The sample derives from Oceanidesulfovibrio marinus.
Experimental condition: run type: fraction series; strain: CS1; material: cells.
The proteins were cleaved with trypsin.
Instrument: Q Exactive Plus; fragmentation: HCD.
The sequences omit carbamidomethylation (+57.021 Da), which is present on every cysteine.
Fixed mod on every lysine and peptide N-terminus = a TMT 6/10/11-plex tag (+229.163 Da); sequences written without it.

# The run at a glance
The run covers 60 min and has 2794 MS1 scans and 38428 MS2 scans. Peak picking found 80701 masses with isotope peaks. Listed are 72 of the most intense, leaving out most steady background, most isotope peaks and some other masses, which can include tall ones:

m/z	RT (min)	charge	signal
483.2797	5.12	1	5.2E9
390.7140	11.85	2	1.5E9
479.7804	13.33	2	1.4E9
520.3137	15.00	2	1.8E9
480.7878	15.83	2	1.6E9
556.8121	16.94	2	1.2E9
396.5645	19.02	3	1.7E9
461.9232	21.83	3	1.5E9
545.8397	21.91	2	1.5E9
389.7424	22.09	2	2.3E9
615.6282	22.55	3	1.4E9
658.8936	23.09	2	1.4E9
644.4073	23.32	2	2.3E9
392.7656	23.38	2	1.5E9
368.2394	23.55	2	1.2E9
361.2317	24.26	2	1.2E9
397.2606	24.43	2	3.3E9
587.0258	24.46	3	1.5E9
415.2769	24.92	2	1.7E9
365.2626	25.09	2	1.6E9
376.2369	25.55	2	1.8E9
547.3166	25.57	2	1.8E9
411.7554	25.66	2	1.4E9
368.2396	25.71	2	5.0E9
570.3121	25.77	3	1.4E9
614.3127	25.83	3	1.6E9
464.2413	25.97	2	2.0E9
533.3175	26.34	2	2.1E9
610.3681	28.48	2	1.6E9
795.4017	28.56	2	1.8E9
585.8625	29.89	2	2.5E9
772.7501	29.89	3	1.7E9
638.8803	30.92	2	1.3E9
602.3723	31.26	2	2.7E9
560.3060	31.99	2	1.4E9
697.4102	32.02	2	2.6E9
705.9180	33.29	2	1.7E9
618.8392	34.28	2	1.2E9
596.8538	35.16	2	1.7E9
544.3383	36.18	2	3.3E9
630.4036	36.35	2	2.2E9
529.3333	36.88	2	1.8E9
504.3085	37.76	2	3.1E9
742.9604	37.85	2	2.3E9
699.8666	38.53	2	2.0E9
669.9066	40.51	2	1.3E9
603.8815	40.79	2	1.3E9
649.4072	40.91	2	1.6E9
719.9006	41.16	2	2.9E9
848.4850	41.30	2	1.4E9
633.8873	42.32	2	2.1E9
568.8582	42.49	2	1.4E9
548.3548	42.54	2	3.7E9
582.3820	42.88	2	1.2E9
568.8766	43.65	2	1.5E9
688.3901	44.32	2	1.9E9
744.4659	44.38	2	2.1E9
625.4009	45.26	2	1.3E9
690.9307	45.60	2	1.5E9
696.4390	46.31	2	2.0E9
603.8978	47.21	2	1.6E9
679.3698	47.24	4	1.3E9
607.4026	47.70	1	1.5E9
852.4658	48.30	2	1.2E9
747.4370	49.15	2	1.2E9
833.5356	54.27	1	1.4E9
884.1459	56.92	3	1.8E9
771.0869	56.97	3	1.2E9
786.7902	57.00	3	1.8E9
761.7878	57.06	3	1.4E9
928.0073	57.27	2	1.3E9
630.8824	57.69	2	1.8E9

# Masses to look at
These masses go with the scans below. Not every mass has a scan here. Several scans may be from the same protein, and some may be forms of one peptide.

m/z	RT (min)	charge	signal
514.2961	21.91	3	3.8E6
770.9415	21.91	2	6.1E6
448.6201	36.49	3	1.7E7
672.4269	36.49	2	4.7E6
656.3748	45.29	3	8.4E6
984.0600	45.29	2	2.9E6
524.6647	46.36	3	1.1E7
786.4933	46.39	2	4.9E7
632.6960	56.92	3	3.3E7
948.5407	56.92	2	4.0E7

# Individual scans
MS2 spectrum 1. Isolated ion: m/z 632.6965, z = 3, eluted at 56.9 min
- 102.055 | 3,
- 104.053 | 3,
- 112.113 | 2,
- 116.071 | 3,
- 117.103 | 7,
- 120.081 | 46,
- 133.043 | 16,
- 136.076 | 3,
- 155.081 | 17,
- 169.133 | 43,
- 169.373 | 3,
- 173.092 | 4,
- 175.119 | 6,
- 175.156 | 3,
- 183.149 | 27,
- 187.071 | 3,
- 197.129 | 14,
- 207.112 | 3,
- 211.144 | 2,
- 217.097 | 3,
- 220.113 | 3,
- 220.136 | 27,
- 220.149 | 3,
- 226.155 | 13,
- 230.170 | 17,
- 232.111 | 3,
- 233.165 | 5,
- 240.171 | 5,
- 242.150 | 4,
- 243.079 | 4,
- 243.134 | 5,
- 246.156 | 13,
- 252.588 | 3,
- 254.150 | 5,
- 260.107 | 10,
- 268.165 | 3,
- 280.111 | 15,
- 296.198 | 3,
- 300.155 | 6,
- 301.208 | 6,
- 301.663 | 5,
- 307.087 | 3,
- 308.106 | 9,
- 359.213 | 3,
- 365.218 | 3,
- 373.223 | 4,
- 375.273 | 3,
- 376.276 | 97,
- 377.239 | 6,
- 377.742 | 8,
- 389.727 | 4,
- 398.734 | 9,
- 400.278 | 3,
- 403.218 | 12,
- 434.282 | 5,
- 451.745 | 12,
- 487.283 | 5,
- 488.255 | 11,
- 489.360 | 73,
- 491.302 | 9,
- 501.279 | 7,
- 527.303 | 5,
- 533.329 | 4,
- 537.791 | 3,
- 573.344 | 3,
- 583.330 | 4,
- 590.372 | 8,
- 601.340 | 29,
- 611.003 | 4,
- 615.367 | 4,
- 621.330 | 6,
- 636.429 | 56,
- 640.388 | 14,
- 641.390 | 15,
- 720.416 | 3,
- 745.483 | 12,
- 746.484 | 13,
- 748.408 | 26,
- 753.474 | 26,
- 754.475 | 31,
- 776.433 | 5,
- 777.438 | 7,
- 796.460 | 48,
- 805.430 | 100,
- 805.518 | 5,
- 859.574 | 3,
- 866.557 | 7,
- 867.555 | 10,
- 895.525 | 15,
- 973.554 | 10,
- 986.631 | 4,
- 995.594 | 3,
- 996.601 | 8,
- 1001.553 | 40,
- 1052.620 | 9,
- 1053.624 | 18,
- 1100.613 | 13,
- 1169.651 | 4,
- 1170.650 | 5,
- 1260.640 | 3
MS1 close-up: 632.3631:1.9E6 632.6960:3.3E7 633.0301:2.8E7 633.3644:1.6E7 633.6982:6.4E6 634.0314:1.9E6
Peptide matches:
1. EEIFGPVVCFIK	confident, 99%
Source protein: Aldehyde dehydrogenase (E8L03_11520, A0ABX6NFZ2)
Fragment assignments: 376.276 y1 | 489.360 y2 | 636.429 y3 | 796.460 y4 | 398.734 y4(2+) | 895.525 y5 | 359.213 b1 | 488.255 b2 | 601.340 b3 | 748.408 b4 | 805.430 b5 | 1001.553 b7 | 1100.613 b8 | 1260.640 b9 | 583.330 b3-H2O | 573.344 a3 | 720.416 a4 | 777.438 a5 | 973.554 a7 | 155.081 int. GP | 169.133 int. PV-CO | 197.129 int. PV | 232.111 int. VC-CO | 243.134 int. EI | 254.150 int. GPV | 260.107 int. VC | 280.111 int. CF-CO | 296.198 int. PVV | 308.106 int. CF | 102.055 imm. E | 120.081 imm. F | 133.043 imm. C(cam) | 230.170 intact tag

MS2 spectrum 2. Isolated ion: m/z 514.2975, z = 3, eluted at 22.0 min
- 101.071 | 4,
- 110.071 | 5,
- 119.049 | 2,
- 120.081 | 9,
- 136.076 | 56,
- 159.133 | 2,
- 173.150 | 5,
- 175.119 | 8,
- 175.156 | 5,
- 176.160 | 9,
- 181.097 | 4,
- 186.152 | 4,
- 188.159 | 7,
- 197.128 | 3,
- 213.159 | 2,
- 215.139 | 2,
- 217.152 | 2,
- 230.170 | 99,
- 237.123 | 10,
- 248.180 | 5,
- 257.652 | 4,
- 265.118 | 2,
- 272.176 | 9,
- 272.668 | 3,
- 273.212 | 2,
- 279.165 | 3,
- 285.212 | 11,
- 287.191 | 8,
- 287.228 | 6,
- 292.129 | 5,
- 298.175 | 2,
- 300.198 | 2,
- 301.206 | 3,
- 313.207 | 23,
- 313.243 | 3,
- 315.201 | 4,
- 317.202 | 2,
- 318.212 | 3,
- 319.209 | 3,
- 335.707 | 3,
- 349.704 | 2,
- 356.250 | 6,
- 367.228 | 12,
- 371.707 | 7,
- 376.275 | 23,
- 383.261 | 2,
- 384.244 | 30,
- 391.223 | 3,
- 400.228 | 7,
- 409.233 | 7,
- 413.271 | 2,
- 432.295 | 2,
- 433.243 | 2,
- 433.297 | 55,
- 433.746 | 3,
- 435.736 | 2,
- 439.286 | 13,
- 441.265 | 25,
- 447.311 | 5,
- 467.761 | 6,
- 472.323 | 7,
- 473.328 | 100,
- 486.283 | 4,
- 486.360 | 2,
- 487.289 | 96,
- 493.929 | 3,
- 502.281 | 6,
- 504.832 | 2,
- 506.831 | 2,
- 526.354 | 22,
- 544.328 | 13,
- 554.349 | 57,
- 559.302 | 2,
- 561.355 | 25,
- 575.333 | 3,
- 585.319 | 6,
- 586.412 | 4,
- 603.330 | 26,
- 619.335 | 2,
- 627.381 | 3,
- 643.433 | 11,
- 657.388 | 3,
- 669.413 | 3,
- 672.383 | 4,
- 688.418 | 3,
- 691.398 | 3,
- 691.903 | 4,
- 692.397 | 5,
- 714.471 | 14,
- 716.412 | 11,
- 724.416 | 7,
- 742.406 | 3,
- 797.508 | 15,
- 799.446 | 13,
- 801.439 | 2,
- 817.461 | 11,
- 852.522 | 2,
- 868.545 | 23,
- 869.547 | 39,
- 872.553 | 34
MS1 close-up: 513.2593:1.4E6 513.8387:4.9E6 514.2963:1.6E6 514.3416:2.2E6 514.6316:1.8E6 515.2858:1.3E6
Peptide matches:
1. ASGGTLTYQGK	confident, 99%
Source protein: ABC transporter ATP-binding protein (E8L03_13500, A0ABX6NH04)
Fragment assignments: 376.275 y1 | 433.297 y2 | 217.152 y2(2+) | 561.355 y3 | 724.416 y4 | 301.206 b1 | 502.281 b4 | 603.330 b5 | 716.412 b6 | 817.461 b7 | 544.328 y3-NH3 | 272.668 y3-NH3(2+) | 585.319 b5-H2O | 799.446 b7-H2O | 273.212 a1 | 575.333 a5 | 688.418 a6 | 101.071 imm. Q | 136.076 imm. Y | 230.170 intact tag

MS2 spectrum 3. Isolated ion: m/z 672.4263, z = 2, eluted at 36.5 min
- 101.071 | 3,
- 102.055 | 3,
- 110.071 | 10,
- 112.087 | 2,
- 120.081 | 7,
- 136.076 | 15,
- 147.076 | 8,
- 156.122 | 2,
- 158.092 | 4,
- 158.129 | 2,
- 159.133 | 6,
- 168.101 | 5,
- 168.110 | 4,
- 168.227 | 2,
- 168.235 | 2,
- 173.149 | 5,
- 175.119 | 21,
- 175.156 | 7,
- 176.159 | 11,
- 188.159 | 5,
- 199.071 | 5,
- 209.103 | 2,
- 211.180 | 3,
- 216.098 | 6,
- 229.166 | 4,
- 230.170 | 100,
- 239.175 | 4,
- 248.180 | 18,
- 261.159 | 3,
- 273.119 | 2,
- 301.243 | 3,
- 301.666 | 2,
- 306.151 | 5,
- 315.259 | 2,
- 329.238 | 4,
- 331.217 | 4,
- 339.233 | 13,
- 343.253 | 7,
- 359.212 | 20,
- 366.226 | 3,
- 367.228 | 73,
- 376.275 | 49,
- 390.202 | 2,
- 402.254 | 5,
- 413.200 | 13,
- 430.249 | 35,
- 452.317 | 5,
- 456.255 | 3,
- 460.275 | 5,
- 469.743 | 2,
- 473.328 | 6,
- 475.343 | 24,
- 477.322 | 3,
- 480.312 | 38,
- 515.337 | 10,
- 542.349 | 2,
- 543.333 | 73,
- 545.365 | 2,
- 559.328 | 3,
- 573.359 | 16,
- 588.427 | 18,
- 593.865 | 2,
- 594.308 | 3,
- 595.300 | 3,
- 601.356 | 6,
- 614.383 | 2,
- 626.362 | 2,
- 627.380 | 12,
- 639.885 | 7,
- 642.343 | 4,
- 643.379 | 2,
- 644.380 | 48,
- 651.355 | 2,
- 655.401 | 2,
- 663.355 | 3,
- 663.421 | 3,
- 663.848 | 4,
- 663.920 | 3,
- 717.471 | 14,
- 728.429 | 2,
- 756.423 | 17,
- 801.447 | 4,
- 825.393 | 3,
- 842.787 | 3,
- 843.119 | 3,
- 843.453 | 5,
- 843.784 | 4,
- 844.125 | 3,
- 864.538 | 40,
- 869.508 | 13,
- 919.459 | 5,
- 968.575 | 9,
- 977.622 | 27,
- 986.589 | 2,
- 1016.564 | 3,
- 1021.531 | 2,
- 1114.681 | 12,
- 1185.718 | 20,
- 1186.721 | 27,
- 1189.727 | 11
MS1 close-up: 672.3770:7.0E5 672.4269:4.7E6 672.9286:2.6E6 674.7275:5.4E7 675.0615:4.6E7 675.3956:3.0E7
Peptide matches:
1. HIFEIVK	confident, 99%
Source protein: ABC transporter ATP-binding protein (E8L03_13500, A0ABX6NH04)
Fragment assignments: 376.275 y1 | 475.343 y2 | 588.427 y3 | 717.471 y4 | 864.538 y5 | 977.622 y6 | 367.228 b1 | 480.312 b2 | 627.380 b3 | 756.423 b4 | 869.508 b5 | 968.575 b6 | 339.233 a1 | 452.317 a2 | 728.429 a4 | 663.421 p-H2O(2+) | 390.202 int. IFE | 102.055 imm. E | 110.071 imm. H | 120.081 imm. F | 230.170 intact tag | 663.920 p-H2O(2+) isotope

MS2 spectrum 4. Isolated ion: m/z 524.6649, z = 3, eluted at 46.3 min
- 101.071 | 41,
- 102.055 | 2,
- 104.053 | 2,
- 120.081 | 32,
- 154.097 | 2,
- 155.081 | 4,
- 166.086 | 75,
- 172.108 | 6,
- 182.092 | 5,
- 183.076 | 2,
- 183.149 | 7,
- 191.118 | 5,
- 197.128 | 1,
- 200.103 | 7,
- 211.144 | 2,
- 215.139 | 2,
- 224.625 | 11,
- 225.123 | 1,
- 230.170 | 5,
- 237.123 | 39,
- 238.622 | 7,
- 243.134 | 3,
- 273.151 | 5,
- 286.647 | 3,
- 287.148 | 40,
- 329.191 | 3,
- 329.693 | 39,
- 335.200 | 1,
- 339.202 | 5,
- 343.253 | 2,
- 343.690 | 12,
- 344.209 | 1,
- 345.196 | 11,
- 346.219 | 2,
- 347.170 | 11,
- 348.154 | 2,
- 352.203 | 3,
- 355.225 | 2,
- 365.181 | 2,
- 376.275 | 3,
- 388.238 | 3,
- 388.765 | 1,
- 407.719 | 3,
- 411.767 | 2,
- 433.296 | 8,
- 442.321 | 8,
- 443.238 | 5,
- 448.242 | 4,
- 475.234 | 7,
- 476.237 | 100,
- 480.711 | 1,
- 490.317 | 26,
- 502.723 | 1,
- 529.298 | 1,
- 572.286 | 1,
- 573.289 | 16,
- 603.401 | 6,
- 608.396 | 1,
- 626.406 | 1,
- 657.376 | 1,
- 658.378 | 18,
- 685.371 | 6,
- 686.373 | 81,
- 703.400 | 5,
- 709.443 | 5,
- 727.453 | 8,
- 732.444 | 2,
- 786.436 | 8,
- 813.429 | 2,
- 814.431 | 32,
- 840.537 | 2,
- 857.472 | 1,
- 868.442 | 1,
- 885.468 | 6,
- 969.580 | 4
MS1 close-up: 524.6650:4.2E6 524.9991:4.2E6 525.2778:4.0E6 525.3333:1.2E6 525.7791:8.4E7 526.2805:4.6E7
Peptide matches:
1. LVPSTLELGGK	probable, 90%
Source protein: Aldehyde dehydrogenase (E8L03_11520, A0ABX6NFZ2)
Fragment assignments: 376.275 y1 | 433.296 y2 | 490.317 y3 | 603.401 y4 | 732.444 y5 | 343.253 b1 | 442.321 b2 | 626.406 b4 | 727.453 b5 | 840.537 b6 | 969.580 b7 | 608.396 b4-H2O | 709.443 b5-H2O | 102.055 imm. E | 230.170 intact tag

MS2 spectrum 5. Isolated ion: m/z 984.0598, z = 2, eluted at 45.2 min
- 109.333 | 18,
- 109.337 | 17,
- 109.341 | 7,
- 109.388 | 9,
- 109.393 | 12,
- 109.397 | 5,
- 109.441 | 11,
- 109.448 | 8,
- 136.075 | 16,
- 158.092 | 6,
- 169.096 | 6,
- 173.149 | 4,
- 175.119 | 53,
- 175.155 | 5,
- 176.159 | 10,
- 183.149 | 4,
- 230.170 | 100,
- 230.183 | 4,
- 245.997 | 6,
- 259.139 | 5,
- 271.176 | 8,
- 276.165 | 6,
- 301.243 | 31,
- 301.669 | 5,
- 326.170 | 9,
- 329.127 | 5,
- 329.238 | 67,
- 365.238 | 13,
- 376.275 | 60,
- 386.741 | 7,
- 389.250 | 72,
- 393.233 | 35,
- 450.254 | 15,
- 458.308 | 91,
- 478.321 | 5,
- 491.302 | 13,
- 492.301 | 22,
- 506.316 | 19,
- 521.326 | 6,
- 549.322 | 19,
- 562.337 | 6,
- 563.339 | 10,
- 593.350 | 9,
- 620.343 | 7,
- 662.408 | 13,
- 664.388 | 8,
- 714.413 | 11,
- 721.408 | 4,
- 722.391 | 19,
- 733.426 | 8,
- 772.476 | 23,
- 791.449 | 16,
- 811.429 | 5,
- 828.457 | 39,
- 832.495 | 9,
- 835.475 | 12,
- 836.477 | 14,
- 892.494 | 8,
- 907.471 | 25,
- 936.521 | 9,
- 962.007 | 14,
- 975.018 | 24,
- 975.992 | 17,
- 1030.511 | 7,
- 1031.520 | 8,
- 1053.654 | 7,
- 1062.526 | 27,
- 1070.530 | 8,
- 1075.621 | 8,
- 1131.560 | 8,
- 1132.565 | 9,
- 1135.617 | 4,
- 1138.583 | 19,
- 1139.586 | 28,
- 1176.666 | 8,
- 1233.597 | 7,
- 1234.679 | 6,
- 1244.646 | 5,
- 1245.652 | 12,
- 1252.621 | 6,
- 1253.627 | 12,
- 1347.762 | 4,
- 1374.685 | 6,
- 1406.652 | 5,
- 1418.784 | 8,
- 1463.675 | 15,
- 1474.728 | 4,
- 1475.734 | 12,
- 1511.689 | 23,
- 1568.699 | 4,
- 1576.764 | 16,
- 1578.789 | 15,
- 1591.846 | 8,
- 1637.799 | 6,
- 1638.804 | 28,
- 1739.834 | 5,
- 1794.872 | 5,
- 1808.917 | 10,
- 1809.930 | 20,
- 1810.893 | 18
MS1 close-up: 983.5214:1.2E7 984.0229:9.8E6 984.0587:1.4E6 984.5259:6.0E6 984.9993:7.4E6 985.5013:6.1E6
Peptide matches:
1. GYVLETGSVVLEDK	confident, 98%
Source protein: ABC transporter ATP-binding protein (E8L03_13500, A0ABX6NH04)
Fragment assignments: 376.275 y1 | 491.302 y2 | 620.343 y3 | 733.426 y4 | 832.495 y5 | 1075.621 y8 | 1176.666 y9 | 1418.784 y11 | 450.254 b2 | 549.322 b3 | 662.408 b4 | 791.449 b5 | 892.494 b6 | 1135.617 b9 | 1234.679 b10 | 1347.762 b11 | 1591.846 b13 | 521.326 a3 | 136.075 imm. Y | 230.170 intact tag
Likely interfering peptide: VYTELTSDNPIDLTR, 2+, precursor 983.52. Ions: 175.119 y1 | 276.165 y2 | 389.250 y3 | 492.301 b2 | 593.350 b3 | 714.413 y6 | 722.391 b4 | 828.457 y7 | 835.475 b5 | 936.521 b6 | 1030.511 y9 | 1131.560 y10 | 1138.583 b8 | 1244.646 y11 | 1252.621 b9 | 1474.728 y13 | 1637.799 y14

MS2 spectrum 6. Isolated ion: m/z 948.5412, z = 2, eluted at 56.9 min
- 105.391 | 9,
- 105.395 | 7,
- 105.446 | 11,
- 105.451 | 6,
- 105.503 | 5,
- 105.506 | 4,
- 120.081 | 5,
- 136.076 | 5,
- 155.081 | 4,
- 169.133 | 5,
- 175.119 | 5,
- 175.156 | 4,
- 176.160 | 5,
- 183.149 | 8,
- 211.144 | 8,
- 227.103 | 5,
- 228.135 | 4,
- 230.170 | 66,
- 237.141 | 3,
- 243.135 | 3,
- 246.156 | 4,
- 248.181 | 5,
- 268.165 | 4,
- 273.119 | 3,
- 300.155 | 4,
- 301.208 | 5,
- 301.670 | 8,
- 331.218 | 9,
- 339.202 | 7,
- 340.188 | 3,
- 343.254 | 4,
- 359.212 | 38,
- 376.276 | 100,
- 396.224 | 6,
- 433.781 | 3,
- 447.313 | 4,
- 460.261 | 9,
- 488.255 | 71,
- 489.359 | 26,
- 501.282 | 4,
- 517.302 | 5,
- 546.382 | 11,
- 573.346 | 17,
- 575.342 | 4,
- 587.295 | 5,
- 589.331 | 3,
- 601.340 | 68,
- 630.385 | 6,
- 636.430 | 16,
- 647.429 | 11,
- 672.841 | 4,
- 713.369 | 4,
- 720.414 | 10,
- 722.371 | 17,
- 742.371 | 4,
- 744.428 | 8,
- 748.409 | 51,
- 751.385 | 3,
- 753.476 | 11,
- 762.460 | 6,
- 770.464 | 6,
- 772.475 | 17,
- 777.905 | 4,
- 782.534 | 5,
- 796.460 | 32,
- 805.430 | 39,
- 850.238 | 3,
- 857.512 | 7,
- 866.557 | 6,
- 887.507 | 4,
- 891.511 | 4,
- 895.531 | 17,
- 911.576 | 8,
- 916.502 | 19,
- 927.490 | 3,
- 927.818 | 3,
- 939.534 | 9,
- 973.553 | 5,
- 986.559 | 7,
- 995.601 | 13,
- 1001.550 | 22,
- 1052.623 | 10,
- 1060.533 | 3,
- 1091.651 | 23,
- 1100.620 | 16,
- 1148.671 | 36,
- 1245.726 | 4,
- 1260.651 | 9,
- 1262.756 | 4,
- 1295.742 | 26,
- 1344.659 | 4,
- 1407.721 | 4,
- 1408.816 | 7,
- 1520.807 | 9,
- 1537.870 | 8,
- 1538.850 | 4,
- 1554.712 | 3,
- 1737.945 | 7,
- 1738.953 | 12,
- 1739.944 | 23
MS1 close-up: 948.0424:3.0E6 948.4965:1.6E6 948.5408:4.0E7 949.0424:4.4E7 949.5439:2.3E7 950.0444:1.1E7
Same neutral mass as scan 1, in a different charge state and at about the same time. Recurring here: that scan's b7, b8, b9, y1, y2, y3, y4 and y5.
Peptide matches:
1. EEIFGPVVCFIK	confident, 99%
Source protein: Aldehyde dehydrogenase (E8L03_11520, A0ABX6NFZ2)
Fragment assignments: 376.276 y1 | 489.359 y2 | 636.430 y3 | 796.460 y4 | 895.531 y5 | 1091.651 y7 | 1148.671 y8 | 1295.742 y9 | 1408.816 y10 | 1537.870 y11 | 359.212 b1 | 488.255 b2 | 601.340 b3 | 748.409 b4 | 805.430 b5 | 1001.550 b7 | 1100.620 b8 | 1260.651 b9 | 1407.721 b10 | 1520.807 b11 | 331.218 a1 | 460.261 a2 | 573.346 a3 | 720.414 a4 | 973.553 a7 | 939.534 p-H2O(2+) | 155.081 int. GP | 243.135 int. EI | 120.081 imm. F | 230.170 intact tag

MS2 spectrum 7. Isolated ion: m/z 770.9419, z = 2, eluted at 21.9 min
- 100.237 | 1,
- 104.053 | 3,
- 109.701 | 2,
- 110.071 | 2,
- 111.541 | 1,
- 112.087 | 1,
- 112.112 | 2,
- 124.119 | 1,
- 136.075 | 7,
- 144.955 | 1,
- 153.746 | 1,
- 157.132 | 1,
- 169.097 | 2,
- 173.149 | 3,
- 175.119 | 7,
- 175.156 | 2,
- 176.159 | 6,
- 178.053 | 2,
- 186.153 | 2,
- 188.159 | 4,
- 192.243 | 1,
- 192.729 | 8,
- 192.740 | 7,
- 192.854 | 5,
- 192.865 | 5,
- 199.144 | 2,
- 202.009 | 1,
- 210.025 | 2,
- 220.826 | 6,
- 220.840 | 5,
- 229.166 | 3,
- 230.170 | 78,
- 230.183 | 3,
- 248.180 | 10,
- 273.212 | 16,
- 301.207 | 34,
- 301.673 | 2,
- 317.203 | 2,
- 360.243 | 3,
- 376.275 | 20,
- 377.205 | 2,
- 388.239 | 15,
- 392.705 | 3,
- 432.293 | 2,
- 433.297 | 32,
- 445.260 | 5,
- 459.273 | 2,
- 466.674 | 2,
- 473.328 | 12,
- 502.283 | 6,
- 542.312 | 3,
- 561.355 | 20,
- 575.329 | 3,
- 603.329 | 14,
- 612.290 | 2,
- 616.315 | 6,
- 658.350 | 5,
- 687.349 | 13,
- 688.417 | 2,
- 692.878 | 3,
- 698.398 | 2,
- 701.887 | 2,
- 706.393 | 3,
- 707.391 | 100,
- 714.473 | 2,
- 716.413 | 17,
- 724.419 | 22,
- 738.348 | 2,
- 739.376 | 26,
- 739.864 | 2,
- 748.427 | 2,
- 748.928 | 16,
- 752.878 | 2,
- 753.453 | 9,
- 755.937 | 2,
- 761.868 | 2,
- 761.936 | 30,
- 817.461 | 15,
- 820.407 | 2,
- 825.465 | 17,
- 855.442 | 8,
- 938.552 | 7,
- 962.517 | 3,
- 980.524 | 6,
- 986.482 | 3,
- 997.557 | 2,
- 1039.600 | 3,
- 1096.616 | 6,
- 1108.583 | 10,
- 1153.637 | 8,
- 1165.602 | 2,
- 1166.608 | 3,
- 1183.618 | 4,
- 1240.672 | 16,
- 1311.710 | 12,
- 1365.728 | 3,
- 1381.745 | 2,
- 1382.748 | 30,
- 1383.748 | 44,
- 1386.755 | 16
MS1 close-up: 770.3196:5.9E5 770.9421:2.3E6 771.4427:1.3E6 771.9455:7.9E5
The same neutral mass as scan 2, at another charge and at about the same time. Shared peaks include that scan's b4, b5, b6, b7, y1, y2, y3 and y4.
Peptide matches:
1. ASGGTLTYQGK	confident, 99%
Source protein: ABC transporter ATP-binding protein (E8L03_13500, A0ABX6NH04)
Fragment assignments: 376.275 y1 | 433.297 y2 | 561.355 y3 | 724.419 y4 | 825.465 y5 | 938.552 y6 | 1039.600 y7 | 1096.616 y8 | 1153.637 y9 | 1240.672 y10 | 301.207 b1 | 388.239 b2 | 445.260 b3 | 502.283 b4 | 603.329 b5 | 716.413 b6 | 817.461 b7 | 980.524 b8 | 1108.583 b9 | 1165.602 b10 | 707.391 y4-NH3 | 698.398 b6-H2O | 962.517 b8-H2O | 273.212 a1 | 360.243 a2 | 688.417 a6 | 761.936 p-H2O(2+) | 136.075 imm. Y | 230.170 intact tag | 1166.608 b10 isotope

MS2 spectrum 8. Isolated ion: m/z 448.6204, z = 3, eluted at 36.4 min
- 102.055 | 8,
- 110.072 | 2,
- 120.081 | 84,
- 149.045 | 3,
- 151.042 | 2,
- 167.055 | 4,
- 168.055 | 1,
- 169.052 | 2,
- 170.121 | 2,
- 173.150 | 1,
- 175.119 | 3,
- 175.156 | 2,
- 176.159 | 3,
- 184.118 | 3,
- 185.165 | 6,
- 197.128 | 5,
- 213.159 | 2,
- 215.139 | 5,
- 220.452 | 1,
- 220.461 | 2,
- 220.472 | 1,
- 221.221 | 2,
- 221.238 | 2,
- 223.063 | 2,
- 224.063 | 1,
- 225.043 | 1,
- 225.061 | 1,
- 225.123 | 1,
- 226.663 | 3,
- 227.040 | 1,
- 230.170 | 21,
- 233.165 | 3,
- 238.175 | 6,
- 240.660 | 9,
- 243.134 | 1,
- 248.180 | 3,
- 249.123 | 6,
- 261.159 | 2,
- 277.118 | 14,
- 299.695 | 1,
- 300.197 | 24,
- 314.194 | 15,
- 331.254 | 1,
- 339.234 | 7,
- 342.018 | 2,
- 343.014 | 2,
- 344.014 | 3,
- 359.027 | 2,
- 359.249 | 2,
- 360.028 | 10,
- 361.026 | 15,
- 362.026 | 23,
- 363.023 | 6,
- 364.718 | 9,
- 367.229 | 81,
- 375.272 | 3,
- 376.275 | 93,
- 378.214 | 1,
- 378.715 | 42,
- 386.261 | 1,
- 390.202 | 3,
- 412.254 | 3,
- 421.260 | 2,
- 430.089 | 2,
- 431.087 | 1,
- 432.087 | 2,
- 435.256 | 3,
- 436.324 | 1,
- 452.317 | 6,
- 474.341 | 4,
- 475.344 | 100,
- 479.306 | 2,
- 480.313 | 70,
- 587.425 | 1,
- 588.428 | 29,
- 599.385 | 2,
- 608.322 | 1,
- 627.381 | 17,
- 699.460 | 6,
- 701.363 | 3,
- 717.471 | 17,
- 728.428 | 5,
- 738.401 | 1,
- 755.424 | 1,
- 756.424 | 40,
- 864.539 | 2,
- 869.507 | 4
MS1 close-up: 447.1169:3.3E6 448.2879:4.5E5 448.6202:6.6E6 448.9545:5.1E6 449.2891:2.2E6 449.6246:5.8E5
Same neutral mass as scan 3, in a different charge state and at about the same time. Shared peaks include scan 3's b3, b4, b5, y1, y2, y3, y4 and y5.
Peptide matches:
1. HIFEIVK	confident, 99%
Source protein: ABC transporter ATP-binding protein (E8L03_13500, A0ABX6NH04)
Fragment assignments: 376.275 y1 | 475.344 y2 | 238.175 y2(2+) | 588.428 y3 | 717.471 y4 | 864.539 y5 | 367.229 b1 | 184.118 b1(2+) | 480.313 b2 | 240.660 b2(2+) | 627.381 b3 | 314.194 b3(2+) | 756.424 b4 | 378.715 b4(2+) | 869.507 b5 | 435.256 b5(2+) | 359.249 y1-NH3 | 699.460 y4-H2O | 339.234 a1 | 452.317 a2 | 599.385 a3 | 728.428 a4 | 185.165 int. IV-CO | 213.159 int. IV | 215.139 int. EI-CO | 225.123 int. EI-H2O | 233.165 int. IF-CO | 243.134 int. EI | 249.123 int. FE-CO | 261.159 int. IF | 277.118 int. FE | 390.202 int. IFE | 102.055 imm. E | 110.072 imm. H | 120.081 imm. F | 230.170 intact tag

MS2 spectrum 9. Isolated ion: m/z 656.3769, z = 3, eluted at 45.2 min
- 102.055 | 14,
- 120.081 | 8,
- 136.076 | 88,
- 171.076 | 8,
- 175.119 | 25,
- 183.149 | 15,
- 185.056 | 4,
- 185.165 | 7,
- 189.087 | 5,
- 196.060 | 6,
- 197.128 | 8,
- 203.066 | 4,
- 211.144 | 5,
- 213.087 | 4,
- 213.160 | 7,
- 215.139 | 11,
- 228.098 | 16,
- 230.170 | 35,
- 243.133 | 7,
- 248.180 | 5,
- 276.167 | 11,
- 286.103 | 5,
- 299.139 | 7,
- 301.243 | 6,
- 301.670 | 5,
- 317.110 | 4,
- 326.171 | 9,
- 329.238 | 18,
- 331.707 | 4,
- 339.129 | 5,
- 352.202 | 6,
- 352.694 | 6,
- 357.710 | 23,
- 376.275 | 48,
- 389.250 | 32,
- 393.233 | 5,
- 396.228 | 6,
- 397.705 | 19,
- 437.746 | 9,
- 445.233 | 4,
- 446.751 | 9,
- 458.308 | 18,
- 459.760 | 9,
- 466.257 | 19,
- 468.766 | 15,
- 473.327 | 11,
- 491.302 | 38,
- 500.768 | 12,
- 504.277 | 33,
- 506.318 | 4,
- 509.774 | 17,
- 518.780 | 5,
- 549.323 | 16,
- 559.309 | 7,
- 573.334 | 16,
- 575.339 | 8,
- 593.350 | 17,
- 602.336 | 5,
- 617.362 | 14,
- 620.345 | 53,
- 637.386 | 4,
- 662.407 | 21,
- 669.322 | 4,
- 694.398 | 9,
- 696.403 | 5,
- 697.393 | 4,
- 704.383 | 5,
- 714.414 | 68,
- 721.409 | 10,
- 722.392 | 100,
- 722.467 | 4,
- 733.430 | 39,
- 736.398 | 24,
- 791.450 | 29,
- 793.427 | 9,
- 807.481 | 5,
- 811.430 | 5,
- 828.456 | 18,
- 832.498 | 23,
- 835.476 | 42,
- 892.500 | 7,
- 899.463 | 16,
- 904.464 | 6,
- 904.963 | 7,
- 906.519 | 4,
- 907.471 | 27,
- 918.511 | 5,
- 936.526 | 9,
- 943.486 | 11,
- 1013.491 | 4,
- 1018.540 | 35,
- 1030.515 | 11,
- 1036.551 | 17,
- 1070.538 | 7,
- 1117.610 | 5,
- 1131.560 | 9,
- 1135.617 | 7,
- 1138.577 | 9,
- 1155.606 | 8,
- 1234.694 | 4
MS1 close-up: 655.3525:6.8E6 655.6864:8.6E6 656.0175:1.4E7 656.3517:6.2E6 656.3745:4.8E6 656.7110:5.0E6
Same neutral mass as scan 5, at another charge and at about the same time. Shared peaks include that scan's b6, b9, b10, y1, y2, y3, y4 and y5.
Peptide matches:
1. GYVLETGSVVLEDK	confident, 99%
Source protein: ABC transporter ATP-binding protein (E8L03_13500, A0ABX6NH04)
Fragment assignments: 376.275 y1 | 491.302 y2 | 620.345 y3 | 733.430 y4 | 832.498 y5 | 549.323 b3 | 662.407 b4 | 791.450 b5 | 892.500 b6 | 1036.551 b8 | 1135.617 b9 | 1234.694 b10 | 602.336 y3-H2O | 301.670 y3-H2O(2+) | 1018.540 b8-H2O | 1117.610 b9-H2O | 102.055 imm. E | 136.076 imm. Y | 230.170 intact tag
Likely interfering peptide: VYTELTSDNPIDLTR, 3+, precursor 656.02. Ions: 175.119 y1 | 276.167 y2 | 389.250 y3 | 504.277 y4 | 593.350 b3 | 617.362 y5 | 714.414 y6 | 722.392 b4 | 828.456 y7 | 835.476 b5 | 936.526 b6 | 943.486 y8 | 1030.515 y9 | 1131.560 y10 | 1138.577 b8

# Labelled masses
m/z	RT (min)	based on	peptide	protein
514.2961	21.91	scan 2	ASGGTLTYQGK	ABC transporter ATP-binding protein (A0ABX6NH04)
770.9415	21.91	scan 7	ASGGTLTYQGK	ABC transporter ATP-binding protein (A0ABX6NH04)
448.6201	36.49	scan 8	HIFEIVK	ABC transporter ATP-binding protein (A0ABX6NH04)
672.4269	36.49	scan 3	HIFEIVK	ABC transporter ATP-binding protein (A0ABX6NH04)
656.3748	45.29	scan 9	GYVLETGSVVLEDK	ABC transporter ATP-binding protein (A0ABX6NH04)
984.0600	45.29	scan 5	GYVLETGSVVLEDK	ABC transporter ATP-binding protein (A0ABX6NH04)
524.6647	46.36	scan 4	LVPSTLELGGK	Aldehyde dehydrogenase (A0ABX6NFZ2)
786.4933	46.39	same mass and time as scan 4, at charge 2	LVPSTLELGGK	Aldehyde dehydrogenase (A0ABX6NFZ2)
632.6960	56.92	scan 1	EEIFGPVVCFIK	Aldehyde dehydrogenase (A0ABX6NFZ2)
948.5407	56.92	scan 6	EEIFGPVVCFIK	Aldehyde dehydrogenase (A0ABX6NFZ2)

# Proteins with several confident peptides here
- Scans 1, 4 and 6: 2 peptides of Aldehyde dehydrogenase (E8L03_11520, A0ABX6NFZ2). These scans cover residues 246-256 and 386-397 of its 491 residues.
- Scans 2, 3, 5, 7, 8 and 9: 3 peptides of ABC transporter ATP-binding protein (E8L03_13500, A0ABX6NH04). These scans cover residues 63-73, 182-188 and 215-228 of its 245 residues.